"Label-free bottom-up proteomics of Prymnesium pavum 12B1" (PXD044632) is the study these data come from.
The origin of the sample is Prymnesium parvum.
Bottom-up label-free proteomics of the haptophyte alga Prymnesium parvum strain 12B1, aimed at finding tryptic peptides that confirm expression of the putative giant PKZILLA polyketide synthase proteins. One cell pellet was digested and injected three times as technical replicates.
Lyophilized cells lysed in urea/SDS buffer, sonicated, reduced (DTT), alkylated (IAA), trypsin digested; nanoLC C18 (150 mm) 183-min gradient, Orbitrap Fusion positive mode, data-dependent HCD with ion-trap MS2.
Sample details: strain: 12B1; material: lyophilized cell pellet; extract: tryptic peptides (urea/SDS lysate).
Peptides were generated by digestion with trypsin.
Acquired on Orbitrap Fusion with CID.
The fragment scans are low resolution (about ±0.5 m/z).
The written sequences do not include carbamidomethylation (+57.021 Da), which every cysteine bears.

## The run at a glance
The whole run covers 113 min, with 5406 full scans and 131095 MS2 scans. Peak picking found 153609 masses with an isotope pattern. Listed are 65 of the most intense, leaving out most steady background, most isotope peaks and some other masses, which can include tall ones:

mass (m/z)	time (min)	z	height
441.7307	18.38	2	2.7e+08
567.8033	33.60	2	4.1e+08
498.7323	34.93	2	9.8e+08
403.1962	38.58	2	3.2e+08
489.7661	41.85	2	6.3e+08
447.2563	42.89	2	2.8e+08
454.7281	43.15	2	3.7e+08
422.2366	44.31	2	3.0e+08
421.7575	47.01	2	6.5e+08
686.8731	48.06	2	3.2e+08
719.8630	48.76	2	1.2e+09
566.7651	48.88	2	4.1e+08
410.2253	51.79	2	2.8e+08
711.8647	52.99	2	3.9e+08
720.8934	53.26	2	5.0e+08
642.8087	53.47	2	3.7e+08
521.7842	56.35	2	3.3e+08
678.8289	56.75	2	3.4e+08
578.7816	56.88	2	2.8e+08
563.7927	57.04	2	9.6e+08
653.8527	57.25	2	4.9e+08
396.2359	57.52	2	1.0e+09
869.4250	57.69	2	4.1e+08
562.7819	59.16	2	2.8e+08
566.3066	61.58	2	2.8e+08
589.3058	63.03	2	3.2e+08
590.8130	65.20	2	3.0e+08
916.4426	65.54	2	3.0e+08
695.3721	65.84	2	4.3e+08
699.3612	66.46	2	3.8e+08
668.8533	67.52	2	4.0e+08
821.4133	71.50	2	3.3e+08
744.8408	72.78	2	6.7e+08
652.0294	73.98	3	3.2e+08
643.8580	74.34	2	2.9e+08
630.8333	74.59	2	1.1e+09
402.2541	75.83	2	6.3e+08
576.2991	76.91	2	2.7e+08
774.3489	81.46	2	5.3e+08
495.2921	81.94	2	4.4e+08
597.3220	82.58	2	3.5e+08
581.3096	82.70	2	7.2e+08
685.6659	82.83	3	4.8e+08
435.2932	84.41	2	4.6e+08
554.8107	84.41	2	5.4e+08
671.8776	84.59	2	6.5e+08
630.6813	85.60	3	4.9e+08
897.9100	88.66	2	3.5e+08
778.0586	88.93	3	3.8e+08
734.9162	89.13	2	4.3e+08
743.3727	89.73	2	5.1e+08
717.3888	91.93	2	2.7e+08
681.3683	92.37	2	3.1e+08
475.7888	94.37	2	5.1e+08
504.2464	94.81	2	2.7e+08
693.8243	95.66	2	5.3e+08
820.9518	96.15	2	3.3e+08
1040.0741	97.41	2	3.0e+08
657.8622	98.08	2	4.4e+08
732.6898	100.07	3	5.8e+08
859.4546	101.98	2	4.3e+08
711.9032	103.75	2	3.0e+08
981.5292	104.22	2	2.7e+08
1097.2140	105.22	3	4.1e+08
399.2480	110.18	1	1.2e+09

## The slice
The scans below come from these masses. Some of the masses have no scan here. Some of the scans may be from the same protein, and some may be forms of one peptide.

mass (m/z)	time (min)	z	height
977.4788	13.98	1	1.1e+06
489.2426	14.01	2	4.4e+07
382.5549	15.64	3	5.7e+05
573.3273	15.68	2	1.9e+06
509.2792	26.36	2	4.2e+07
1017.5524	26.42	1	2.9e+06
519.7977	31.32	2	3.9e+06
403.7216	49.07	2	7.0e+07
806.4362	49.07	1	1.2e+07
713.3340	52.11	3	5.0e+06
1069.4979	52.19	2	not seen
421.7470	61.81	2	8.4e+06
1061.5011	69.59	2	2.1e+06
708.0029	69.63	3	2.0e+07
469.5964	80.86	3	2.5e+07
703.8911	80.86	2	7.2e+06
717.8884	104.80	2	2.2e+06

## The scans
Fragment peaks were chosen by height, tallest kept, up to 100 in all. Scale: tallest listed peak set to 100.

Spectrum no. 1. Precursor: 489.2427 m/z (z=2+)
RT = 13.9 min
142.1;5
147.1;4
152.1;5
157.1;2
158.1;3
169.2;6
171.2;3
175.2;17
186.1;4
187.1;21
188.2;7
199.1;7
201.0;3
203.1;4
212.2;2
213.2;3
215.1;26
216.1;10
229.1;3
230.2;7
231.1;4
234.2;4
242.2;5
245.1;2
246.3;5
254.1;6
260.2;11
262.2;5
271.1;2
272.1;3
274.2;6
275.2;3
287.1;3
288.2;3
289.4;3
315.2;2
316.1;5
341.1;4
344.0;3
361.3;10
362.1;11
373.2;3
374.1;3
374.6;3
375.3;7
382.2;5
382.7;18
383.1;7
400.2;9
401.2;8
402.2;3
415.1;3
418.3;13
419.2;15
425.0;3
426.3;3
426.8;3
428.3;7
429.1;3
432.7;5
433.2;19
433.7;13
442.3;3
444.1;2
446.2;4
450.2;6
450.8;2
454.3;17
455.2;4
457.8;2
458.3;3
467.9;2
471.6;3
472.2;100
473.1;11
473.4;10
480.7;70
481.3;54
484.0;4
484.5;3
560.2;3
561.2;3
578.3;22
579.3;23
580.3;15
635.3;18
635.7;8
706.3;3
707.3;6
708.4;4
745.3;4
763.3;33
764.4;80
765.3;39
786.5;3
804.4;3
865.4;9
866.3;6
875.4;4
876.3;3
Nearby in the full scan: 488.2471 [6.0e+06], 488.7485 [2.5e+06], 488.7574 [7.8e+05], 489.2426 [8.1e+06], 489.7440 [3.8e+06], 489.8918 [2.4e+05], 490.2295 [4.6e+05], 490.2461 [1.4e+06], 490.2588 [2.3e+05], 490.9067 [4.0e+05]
What it could be:
- LTGQCGSVR - 99%
From: Small ribosomal subunit protein uS5 (AB1Y20_004069, A0AB34J8R8)
Annotation:
157.1	y(1)-H2O
158.1	y(1)-NH3
175.2	y(1)
187.1	a(2)
215.1	b(2)
254.1	b(3)-H2O
272.1	b(3)
274.2	y(2)
361.3	y(3)
382.7	y(7)(2+)
400.2	b(4)
418.3	y(4)
433.2	y(8)(2+)
480.7	prec-H2O(2+)
578.3	y(5)
706.3	y(6)
763.3	y(7)
786.5	b(8)-NH3

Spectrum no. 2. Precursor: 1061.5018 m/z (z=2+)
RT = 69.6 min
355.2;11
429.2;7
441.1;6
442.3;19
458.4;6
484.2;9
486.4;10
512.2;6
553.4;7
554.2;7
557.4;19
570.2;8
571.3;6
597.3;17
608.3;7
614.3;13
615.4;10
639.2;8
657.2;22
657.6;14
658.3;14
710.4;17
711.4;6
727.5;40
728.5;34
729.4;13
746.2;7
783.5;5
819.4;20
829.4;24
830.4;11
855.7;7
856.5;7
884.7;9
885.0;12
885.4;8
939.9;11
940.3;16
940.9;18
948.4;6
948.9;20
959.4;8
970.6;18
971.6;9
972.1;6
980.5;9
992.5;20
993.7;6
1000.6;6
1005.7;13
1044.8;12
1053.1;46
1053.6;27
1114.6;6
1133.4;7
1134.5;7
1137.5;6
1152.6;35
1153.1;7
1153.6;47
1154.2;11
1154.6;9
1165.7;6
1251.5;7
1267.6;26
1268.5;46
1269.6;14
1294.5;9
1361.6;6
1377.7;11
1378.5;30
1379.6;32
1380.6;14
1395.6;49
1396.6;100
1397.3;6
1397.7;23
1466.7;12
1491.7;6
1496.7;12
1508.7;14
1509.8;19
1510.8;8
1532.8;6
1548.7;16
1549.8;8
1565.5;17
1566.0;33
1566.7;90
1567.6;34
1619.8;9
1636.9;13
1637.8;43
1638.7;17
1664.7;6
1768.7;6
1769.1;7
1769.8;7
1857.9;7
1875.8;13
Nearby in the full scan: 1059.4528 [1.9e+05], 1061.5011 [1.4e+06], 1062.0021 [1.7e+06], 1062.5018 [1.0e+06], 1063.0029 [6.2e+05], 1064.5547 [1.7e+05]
What it could be:
- ILQMAGIQDCYTASQGHTK - 99%
From: Small ribosomal subunit protein uS5 (AB1Y20_004069, A0AB34J8R8)
Annotation:
355.2	b(3)
442.3	y(4)
458.4	a(4)
486.4	b(4)
553.4	y(5)-NH3
557.4	b(5)
570.2	y(5)
597.3	b(6)-NH3
614.3	b(6)
710.4	b(7)-NH3 or y(7)-H2O
727.5	b(7)
783.5	y(14)(2+)
829.4	y(8)
830.4	y(8) M+1
855.7	b(8)
884.7	y(16)(2+)
948.4	y(17)(2+)
970.6	b(9)
971.6	b(9) M+1
992.5	y(9)
993.7	y(9) M+1
1134.5	y(10)-H2O
1152.6	y(10)
1267.6	y(11)
1377.7	b(12)-NH3 or y(12)-H2O
1395.6	y(12)
1491.7	y(13)-NH3
1508.7	y(13)
1548.7	y(14)-NH3
1549.8	y(14)-NH3 M+1
1566.0	y(14)
1619.8	y(15)-NH3
1636.9	y(15)
1857.9	b(17)-NH3

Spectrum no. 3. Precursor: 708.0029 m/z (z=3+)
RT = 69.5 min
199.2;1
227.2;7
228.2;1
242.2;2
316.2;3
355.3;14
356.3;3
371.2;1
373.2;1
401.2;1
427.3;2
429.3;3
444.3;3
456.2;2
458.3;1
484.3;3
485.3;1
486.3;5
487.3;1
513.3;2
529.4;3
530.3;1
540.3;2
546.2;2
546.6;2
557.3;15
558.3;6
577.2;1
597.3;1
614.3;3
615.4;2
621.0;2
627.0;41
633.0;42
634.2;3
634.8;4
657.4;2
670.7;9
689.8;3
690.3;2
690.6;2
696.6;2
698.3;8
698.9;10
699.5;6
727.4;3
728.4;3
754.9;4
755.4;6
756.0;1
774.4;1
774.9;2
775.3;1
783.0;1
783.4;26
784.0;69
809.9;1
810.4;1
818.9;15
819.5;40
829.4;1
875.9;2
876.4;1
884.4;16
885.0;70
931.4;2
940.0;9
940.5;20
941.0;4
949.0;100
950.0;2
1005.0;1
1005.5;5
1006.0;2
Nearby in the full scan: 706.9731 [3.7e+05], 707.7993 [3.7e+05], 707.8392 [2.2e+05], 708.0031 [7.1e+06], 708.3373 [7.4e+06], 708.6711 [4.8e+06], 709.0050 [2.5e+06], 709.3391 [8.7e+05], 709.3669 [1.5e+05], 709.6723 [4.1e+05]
Same neutral mass as scan 2, in a different charge state and at about the same time. Recurring here: scan 2's b(3), b(4), b(5), b(6), b(7), y(14)(2+) and y(16)(2+).
What it could be:
- ILQMAGIQDCYTASQGHTK - 99%
From: Small ribosomal subunit protein uS5 (AB1Y20_004069, A0AB34J8R8)
Annotation:
227.2	b(2)
355.3	b(3)
356.3	b(3) M+1
486.3	b(4)
487.3	b(4) M+1
529.4	a(5)
557.3	b(5)
558.3	b(5) M+1
614.3	b(6)
633.0	y(17)(3+)
670.7	y(18)(3+)
727.4	b(7)
754.9	y(13)(2+)
783.4	y(14)(2+)
818.9	y(15)(2+)
884.4	y(16)(2+)

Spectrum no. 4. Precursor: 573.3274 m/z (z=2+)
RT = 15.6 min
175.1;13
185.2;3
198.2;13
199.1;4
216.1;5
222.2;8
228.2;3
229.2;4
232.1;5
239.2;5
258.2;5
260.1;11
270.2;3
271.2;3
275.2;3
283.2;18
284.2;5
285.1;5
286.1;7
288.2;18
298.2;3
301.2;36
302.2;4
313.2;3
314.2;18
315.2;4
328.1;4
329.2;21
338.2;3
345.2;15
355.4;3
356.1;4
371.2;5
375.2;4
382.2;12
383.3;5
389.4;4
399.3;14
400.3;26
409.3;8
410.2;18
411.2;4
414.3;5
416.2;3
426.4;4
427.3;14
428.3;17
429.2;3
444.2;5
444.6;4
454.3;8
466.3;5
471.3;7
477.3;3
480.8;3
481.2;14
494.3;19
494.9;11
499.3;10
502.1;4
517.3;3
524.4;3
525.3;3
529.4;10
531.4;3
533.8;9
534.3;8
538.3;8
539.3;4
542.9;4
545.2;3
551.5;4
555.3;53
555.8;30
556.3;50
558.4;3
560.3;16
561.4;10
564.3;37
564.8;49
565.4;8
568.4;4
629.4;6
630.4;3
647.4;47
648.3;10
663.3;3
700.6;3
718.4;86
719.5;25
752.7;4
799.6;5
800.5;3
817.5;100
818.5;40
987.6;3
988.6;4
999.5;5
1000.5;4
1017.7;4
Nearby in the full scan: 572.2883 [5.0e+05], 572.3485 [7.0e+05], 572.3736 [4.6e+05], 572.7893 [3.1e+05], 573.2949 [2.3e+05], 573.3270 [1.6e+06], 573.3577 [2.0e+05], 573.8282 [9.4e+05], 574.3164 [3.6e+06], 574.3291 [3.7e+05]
What it could be:
- GTGIVASPTSKK - 99%
From: Small ribosomal subunit protein uS5 (AB1Y20_004069, A0AB34J8R8)
Annotation:
198.2	b(3)-H2O
216.1	b(3)
258.2	y(2)-NH3
275.2	y(2)
301.2	a(4)
329.2	b(4)
345.2	y(3)-NH3
400.3	a(5)
409.3	y(8)(2+)
410.2	b(5)-H2O
411.2	b(5)-H2O M+1
428.3	b(5)
429.2	b(5) M+1
471.3	a(6)
481.2	b(6)-H2O
494.3	y(10)(2+)
499.3	b(6)
560.3	y(5)
564.8	prec-H2O(2+)
568.4	b(7)-H2O
629.4	y(6)-H2O
647.4	y(6)
648.3	y(6) M+1
718.4	y(7)
719.5	y(7) M+1
817.5	y(8)
818.5	y(8) M+1
987.6	y(10)
999.5	b(11)
1000.5	b(11) M+1

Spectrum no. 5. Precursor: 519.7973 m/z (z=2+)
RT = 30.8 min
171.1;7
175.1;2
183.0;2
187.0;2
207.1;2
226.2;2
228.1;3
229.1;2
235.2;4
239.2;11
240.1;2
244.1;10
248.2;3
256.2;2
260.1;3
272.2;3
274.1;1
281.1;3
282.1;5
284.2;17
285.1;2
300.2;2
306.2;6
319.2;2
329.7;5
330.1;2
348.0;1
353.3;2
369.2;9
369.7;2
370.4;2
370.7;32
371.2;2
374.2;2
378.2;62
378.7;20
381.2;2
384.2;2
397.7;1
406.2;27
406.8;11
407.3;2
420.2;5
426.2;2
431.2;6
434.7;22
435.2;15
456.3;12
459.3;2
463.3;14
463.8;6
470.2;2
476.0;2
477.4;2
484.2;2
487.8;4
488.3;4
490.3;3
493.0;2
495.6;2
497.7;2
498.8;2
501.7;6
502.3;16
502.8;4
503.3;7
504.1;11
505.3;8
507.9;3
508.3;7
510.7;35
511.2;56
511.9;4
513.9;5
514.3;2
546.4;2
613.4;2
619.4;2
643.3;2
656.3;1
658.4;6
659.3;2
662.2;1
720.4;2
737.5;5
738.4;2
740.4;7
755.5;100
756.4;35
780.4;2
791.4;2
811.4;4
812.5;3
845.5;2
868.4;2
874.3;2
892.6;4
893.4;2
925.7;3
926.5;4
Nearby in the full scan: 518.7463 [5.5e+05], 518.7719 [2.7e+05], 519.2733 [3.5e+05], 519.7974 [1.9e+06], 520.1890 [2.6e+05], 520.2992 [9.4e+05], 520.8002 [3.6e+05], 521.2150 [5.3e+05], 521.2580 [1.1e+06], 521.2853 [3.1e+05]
What it could be:
- IGLPHTTATK - 99%
From: Small ribosomal subunit protein uS5 (AB1Y20_004069, A0AB34J8R8)
Annotation:
171.1	b(2)
248.2	y(2)
284.2	b(3)
353.3	a(4)
369.2	y(7)-H2O(2+)
378.2	y(7)(2+)
420.2	y(4)
434.7	y(8)(2+)
463.3	y(9)(2+)
511.2	prec-H2O(2+)
658.4	y(6)
659.3	y(6) M+1
720.4	b(7)
737.5	y(7)-H2O
755.5	y(7)
756.4	y(7) M+1
892.6	b(9)
893.4	b(9) M+1
925.7	y(9)

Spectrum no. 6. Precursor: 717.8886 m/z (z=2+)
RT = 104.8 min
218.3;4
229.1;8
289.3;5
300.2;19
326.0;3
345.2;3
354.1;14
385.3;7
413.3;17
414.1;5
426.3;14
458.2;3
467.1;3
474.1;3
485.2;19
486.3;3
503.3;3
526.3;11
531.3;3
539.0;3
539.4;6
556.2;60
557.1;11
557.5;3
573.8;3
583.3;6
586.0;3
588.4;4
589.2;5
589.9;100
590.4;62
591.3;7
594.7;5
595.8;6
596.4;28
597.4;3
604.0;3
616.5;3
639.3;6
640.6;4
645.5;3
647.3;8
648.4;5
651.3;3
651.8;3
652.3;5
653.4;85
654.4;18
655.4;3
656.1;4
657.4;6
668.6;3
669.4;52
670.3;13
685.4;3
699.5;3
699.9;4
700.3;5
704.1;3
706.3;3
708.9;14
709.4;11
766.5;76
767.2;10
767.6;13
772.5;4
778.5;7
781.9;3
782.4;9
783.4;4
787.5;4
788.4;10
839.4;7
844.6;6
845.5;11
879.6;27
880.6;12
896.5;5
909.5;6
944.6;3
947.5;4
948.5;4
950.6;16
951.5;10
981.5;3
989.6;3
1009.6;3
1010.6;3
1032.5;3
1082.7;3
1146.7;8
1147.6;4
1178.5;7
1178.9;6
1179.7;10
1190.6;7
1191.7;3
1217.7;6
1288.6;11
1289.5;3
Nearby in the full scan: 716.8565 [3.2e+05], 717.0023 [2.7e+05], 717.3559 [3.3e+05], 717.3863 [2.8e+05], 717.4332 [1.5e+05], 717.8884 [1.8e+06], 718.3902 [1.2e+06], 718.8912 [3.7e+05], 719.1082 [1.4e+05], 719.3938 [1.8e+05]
What it could be:
- [Formyl]-EVPMAILGGIHAAK - 90%
From: Small ribosomal subunit protein uS5 (AB1Y20_004069, A0AB34J8R8)
Annotation:
218.3	y(2)
229.1	a(2)
289.3	y(3)
354.1	b(3)
426.3	y(4)
485.2	b(4)
486.3	b(4) M+1
539.4	y(5)
556.2	b(5)
557.1	b(5) M+1
589.9	y(12)(2+)
596.4	y(6)
597.4	y(6) M+1
651.3	b(6)-H2O
653.4	y(7)
654.4	y(7) M+1
669.4	b(6)
670.3	b(6) M+1
708.9	prec-H2O(2+)
766.5	y(8)
782.4	b(7)
783.4	b(7) M+1
839.4	b(8)
879.6	y(9)
880.6	y(9) M+1
896.5	b(9)
950.6	y(10)
951.5	y(10) M+1
1009.6	b(10)
1146.7	b(11)
1147.6	b(11) M+1
1217.7	b(12)
1288.6	b(13)
1289.5	b(13) M+1

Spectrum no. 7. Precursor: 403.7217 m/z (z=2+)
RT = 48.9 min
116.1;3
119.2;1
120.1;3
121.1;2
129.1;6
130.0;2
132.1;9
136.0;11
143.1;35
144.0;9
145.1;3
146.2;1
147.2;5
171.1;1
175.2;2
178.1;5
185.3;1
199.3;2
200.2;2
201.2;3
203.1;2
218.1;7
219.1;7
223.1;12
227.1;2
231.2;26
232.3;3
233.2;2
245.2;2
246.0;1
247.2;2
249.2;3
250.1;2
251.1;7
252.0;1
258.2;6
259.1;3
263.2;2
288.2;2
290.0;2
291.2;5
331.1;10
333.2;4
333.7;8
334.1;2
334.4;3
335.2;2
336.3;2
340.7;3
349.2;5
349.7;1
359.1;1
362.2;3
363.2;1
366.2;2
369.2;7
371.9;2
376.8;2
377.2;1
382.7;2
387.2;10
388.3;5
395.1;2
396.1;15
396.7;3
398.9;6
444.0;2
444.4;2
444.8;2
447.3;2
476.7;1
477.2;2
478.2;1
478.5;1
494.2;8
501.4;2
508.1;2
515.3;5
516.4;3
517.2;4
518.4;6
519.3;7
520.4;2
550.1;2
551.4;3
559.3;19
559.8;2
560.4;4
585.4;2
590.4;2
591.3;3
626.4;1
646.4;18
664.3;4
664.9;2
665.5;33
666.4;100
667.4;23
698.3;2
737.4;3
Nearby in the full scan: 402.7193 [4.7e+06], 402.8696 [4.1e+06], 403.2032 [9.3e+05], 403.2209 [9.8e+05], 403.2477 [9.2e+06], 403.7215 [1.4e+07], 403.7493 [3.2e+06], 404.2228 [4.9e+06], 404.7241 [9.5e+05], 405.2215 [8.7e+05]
What it could be:
- AAFDALAK - 95%
From: Small ribosomal subunit protein uS5 (AB1Y20_004069, A0AB34J8R8)
Annotation:
120.1	F immonium
129.1	y(1)-H2O
143.1	b(2)
147.2	y(1)
201.2	y(2)-NH3
218.1	y(2)
331.1	y(3)
387.2	b(4)-H2O
517.2	y(5)
646.4	y(6)-H2O
664.3	y(6)

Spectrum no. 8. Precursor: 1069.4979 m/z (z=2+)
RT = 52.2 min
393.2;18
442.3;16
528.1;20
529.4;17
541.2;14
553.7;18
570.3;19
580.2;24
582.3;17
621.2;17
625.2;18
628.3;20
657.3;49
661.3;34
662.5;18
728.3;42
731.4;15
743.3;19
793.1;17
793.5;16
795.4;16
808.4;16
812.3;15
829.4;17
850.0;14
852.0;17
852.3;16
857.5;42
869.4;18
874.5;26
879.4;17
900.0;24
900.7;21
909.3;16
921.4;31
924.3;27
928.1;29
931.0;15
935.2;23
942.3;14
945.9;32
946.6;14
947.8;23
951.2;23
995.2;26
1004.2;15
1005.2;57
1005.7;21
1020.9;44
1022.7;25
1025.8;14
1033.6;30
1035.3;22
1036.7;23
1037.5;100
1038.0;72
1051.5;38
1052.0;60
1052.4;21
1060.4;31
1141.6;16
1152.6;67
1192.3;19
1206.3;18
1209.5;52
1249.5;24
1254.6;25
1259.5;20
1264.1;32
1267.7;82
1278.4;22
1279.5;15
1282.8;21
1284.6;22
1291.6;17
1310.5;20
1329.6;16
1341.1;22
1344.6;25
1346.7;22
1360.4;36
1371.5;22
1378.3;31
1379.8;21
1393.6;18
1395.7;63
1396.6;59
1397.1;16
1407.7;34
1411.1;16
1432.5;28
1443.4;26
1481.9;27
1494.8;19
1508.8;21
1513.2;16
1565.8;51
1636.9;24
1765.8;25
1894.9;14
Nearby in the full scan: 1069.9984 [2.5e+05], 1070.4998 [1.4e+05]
Relative to scan 2, the neutral mass is about 15.99 Da heavier. Recurring here: that scan's y(5), y(8), y(10), y(11), y(12), y(13), y(14) and y(15).
What it could be:
- ILQM[Oxidation]AGIQDCYTASQGHTK - 99%
From: Small ribosomal subunit protein uS5 (AB1Y20_004069, A0AB34J8R8)
Annotation:
442.3	y(4)
570.3	y(5)
657.3	y(6)
728.3	y(7)
829.4	y(8)
945.9	b(17)(2+)
1060.4	prec-H2O(2+)
1152.6	y(10)
1267.7	y(11)
1291.6	b(11)-H2O
1393.6	b(12)-NH3
1395.7	y(12)
1396.6	y(12) M+1
1508.8	y(13)
1565.8	y(14)
1636.9	y(15)
1765.8	y(16)-H2O
1894.9	y(17)-NH3

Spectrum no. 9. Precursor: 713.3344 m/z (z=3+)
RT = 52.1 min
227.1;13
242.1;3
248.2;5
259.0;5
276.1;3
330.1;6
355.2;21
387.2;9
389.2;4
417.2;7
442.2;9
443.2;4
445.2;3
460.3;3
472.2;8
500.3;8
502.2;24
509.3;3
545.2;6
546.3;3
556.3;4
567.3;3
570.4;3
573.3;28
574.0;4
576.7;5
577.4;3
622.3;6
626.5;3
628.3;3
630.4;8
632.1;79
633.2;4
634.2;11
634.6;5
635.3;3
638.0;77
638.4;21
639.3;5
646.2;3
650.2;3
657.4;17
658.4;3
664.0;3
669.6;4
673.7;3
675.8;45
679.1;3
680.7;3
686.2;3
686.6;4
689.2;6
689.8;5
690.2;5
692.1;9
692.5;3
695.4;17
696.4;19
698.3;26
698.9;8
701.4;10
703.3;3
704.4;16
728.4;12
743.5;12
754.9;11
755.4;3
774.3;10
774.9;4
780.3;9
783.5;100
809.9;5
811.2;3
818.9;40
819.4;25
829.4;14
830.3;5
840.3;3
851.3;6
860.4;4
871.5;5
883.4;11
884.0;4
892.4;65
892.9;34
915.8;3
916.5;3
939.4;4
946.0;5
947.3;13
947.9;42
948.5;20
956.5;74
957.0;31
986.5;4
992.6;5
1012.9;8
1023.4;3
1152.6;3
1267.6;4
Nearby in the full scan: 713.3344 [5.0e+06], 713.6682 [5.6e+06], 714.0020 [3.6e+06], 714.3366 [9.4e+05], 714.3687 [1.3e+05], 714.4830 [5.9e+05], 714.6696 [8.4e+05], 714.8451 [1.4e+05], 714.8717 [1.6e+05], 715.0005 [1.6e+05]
The same neutral mass as scan 8, at another charge and at about the same time. The peaks in common include that scan's b(17)(2+), y(4), y(5), y(6), y(7), y(8), y(10) and y(11).
What it could be:
- ILQM[Oxidation]AGIQDCYTASQGHTK - 99%
From: Small ribosomal subunit protein uS5 (AB1Y20_004069, A0AB34J8R8)
Annotation:
227.1	b(2)
248.2	y(2)
355.2	b(3)
442.2	y(4)
502.2	b(4)
556.3	b(5)-NH3
570.4	y(5)
573.3	b(5)
630.4	b(6)
634.2	y(11)(2+)
638.0	y(17)(3+)
657.4	y(6)
658.4	y(6) M+1
675.8	y(18)(3+)
698.3	y(12)(2+)
728.4	y(7)
743.5	b(7)
754.9	y(13)(2+)
774.3	y(14)-H2O(2+)
783.5	y(14)(2+)
818.9	y(15)(2+)
829.4	y(8)
830.3	y(8) M+1
871.5	b(8)
883.4	y(16)-H2O(2+)
892.4	y(16)(2+)
946.0	b(17)(2+)
956.5	y(17)(2+)
986.5	b(9)
992.6	y(9)
1152.6	y(10)
1267.6	y(11)

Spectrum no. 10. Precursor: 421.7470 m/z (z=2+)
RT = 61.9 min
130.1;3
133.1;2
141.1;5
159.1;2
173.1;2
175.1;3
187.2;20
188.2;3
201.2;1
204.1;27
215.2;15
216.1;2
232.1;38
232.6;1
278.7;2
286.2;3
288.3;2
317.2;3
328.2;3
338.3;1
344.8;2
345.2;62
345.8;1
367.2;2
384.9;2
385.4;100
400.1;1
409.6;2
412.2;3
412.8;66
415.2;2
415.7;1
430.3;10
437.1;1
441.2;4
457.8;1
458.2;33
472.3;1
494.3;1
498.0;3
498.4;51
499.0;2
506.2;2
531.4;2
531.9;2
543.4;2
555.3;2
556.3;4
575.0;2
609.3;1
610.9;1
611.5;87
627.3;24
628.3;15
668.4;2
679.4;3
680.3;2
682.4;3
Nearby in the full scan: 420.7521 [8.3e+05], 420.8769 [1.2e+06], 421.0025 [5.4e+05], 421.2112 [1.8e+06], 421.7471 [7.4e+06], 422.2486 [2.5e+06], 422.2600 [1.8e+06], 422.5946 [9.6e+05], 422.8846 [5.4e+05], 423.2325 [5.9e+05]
What it could be:
- CALIPIR - 99%
From: Small ribosomal subunit protein uS5 (AB1Y20_004069, A0AB34J8R8)
Annotation:
175.1	y(1)
204.1	a(2)
215.2	b(2)-NH3
232.1	b(2)
317.2	a(3)
345.2	b(3)
385.4	y(3)
412.8	prec-H2O(2+)
430.3	a(4)
458.2	b(4)
498.4	y(4)
611.5	y(5)
682.4	y(6)

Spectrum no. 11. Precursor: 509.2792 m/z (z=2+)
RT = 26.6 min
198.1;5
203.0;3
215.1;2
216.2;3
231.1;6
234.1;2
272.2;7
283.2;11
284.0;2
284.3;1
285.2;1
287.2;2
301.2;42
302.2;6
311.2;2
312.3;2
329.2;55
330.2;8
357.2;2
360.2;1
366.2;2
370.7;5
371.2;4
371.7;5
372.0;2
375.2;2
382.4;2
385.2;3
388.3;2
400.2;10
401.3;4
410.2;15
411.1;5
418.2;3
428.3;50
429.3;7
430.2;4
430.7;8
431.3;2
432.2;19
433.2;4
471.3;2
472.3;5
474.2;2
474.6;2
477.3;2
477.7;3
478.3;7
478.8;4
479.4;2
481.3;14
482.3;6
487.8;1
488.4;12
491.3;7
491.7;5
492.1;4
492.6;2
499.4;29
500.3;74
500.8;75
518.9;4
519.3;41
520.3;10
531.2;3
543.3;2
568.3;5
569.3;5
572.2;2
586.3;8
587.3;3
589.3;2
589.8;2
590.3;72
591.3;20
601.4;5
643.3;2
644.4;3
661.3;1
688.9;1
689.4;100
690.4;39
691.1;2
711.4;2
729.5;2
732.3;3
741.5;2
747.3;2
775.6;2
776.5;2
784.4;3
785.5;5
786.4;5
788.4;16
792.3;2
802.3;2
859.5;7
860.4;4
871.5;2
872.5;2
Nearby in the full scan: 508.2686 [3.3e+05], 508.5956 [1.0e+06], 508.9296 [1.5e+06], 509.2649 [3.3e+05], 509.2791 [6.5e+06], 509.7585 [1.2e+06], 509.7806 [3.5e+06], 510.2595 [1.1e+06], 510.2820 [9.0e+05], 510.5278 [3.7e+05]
Compared with scan 4, this peptide measures about 128.10 Da lighter. The peaks in common include that scan's b(4), b(5) and b(6). Moved by the same mass: that scan's y(5) to 432.2 (y(4) here), y(6) to 519.3 (y(5) here), y(7) to 590.3 (y(6) here), y(8) to 689.4 (y(7) here), y(10) to 859.5 (y(9) here).
What it could be:
- GTGIVASPTSK - 99%
From: Small ribosomal subunit protein uS5 (AB1Y20_004069, A0AB34J8R8)
Annotation:
198.1	b(3)-H2O
301.2	a(4)
311.2	b(4)-H2O
329.2	b(4)
400.2	a(5)
410.2	b(5)-H2O
411.1	b(5)-H2O M+1
428.3	b(5)
429.3	b(5) M+1
432.2	y(4)
433.2	y(4) M+1
481.3	b(6)-H2O
482.3	b(6)-H2O M+1
499.4	b(6)
500.3	prec-H2O(2+)
519.3	y(5)
520.3	y(5) M+1
568.3	b(7)-H2O
586.3	b(7)
587.3	b(7) M+1
590.3	y(6)
591.3	y(6) M+1
689.4	y(7)
690.4	y(7) M+1
784.4	b(9)
859.5	y(9)
860.4	y(9) M+1

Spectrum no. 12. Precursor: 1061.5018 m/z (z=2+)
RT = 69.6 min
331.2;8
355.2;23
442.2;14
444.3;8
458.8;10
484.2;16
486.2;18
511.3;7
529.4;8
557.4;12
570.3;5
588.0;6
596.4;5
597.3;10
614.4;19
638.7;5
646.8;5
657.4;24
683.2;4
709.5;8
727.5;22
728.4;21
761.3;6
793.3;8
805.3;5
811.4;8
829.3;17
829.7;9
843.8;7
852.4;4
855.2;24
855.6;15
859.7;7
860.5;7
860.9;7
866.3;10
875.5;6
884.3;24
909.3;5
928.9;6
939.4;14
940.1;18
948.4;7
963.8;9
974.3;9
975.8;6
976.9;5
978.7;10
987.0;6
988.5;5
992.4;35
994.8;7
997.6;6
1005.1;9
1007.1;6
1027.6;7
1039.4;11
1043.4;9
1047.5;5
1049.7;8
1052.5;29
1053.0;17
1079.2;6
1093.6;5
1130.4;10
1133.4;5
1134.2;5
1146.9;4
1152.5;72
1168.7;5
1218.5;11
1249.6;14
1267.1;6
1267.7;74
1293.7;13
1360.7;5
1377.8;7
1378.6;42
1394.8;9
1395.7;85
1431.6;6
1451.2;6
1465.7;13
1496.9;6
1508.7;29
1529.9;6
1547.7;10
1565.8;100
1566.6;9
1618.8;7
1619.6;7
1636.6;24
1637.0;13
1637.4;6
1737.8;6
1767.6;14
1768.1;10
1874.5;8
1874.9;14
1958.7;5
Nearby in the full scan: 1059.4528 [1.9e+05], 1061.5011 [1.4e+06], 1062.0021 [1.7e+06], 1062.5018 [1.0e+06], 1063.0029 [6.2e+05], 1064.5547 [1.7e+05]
The same precursor as scan 2 and at about the same time. Recurring here: that scan's y(10), y(11), y(12), y(13), y(14), y(15), y(16)(2+) and y(17)(2+).
What it could be:
- ILQMAGIQDCYTASQGHTK - 99%
From: Small ribosomal subunit protein uS5 (AB1Y20_004069, A0AB34J8R8)
Annotation:
355.2	b(3)
442.2	y(4)
486.2	b(4)
529.4	a(5)
557.4	b(5)
570.3	y(5)
596.4	b(6)-H2O
597.3	b(6)-NH3
614.4	b(6)
657.4	y(6)
709.5	b(7)-H2O
727.5	b(7)
811.4	y(8)-H2O
829.3	y(8)
855.6	b(8)
884.3	y(16)(2+)
948.4	y(17)(2+)
992.4	y(9)
1005.1	y(18)(2+)
1052.5	prec-H2O(2+)
1130.4	b(10)
1152.5	y(10)
1249.6	y(11)-H2O
1267.7	y(11)
1293.7	b(11)
1378.6	y(12)-NH3
1394.8	b(12)
1395.7	y(12)
1465.7	b(13)
1508.7	y(13)
1547.7	y(14)-H2O
1565.8	y(14)
1566.6	y(14) M+1
1618.8	y(15)-H2O
1636.6	y(15)
1737.8	b(16)
1767.6	y(16)
1874.9	b(17)

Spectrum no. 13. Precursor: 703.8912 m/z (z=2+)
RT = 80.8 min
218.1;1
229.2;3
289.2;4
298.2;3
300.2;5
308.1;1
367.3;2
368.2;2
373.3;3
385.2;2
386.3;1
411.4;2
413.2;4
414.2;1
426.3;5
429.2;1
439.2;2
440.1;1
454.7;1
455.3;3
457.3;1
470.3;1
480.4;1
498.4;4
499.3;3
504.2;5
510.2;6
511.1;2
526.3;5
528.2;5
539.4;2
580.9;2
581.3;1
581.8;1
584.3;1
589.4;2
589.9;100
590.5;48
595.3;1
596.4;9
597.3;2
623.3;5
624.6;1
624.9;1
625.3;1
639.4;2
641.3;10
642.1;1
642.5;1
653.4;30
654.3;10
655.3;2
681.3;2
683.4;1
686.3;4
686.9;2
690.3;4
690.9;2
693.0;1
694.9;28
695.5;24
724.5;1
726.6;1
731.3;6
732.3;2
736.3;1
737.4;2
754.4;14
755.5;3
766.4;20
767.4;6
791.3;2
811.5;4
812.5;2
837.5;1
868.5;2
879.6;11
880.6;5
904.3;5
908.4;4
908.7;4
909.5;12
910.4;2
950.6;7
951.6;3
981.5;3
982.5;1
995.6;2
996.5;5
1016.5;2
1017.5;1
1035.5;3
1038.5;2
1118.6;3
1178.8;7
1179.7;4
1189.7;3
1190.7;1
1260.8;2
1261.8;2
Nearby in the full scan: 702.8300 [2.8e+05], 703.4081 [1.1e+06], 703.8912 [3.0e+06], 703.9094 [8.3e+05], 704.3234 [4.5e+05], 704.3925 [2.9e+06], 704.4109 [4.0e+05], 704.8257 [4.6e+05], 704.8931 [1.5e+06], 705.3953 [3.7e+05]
Against scan 6, the neutral mass is about 27.99 Da lighter. Recurring here: that scan's y(3), y(4), y(6), y(7), y(8), y(9), y(10) and y(12)(2+). Moved by the same mass: scan 6's b(5) to 528.2, b(6) to 641.3, b(7) to 754.4, b(8) to 811.5, b(10) to 981.5.
What it could be:
- EVPMAILGGIHAAK - 99%
From: Small ribosomal subunit protein uS5 (AB1Y20_004069, A0AB34J8R8)
Annotation:
229.2	b(2)
289.2	y(3)
298.2	a(3)
426.3	y(4)
510.2	b(5)-H2O
511.1	b(5)-H2O M+1
528.2	b(5)
589.9	y(12)(2+)
596.4	y(6)
597.3	y(6) M+1
623.3	b(6)-H2O
639.4	y(13)(2+)
641.3	b(6)
653.4	y(7)
654.3	y(7) M+1
694.9	prec-H2O(2+)
754.4	b(7)
755.5	b(7) M+1
766.4	y(8)
767.4	y(8) M+1
811.5	b(8)
812.5	b(8) M+1
879.6	y(9)
880.6	y(9) M+1
950.6	y(10)
951.6	y(10) M+1
981.5	b(10)
982.5	b(10) M+1
1118.6	b(11)
1178.8	y(12)
1179.7	y(12) M+1
1189.7	b(12)
1190.7	b(12) M+1

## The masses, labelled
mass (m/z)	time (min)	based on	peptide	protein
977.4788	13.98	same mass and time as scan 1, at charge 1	LTGQCGSVR	Small ribosomal subunit protein uS5 (A0AB34J8R8)
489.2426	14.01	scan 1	LTGQCGSVR	Small ribosomal subunit protein uS5 (A0AB34J8R8)
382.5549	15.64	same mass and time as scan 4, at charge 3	GTGIVASPTSKK	Small ribosomal subunit protein uS5 (A0AB34J8R8)
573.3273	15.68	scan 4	GTGIVASPTSKK	Small ribosomal subunit protein uS5 (A0AB34J8R8)
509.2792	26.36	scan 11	GTGIVASPTSK	Small ribosomal subunit protein uS5 (A0AB34J8R8)
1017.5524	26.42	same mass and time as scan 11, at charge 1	GTGIVASPTSK	Small ribosomal subunit protein uS5 (A0AB34J8R8)
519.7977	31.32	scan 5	IGLPHTTATK	Small ribosomal subunit protein uS5 (A0AB34J8R8)
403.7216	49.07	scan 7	AAFDALAK	Small ribosomal subunit protein uS5 (A0AB34J8R8)
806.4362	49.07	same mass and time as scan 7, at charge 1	AAFDALAK	Small ribosomal subunit protein uS5 (A0AB34J8R8)
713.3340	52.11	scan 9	ILQM[Oxidation]AGIQDCYTASQGHTK	Small ribosomal subunit protein uS5 (A0AB34J8R8)
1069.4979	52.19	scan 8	ILQM[Oxidation]AGIQDCYTASQGHTK	Small ribosomal subunit protein uS5 (A0AB34J8R8)
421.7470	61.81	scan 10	CALIPIR	Small ribosomal subunit protein uS5 (A0AB34J8R8)
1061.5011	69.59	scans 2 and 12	ILQMAGIQDCYTASQGHTK	Small ribosomal subunit protein uS5 (A0AB34J8R8)
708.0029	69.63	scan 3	ILQMAGIQDCYTASQGHTK	Small ribosomal subunit protein uS5 (A0AB34J8R8)
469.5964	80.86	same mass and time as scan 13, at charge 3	EVPMAILGGIHAAK	Small ribosomal subunit protein uS5 (A0AB34J8R8)
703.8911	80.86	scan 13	EVPMAILGGIHAAK	Small ribosomal subunit protein uS5 (A0AB34J8R8)
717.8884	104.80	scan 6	[Formyl]-EVPMAILGGIHAAK	Small ribosomal subunit protein uS5 (A0AB34J8R8)

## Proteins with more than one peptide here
- Scans 1, 2, 3, 4, 5, 6, 7, 8, 9, 10, 11, 12 and 13: 8 peptides of Small ribosomal subunit protein uS5 (AB1Y20_004069, A0AB34J8R8). These scans cover residues 134-154, 162-180, 189-219 and 227-234 of its 285 residues.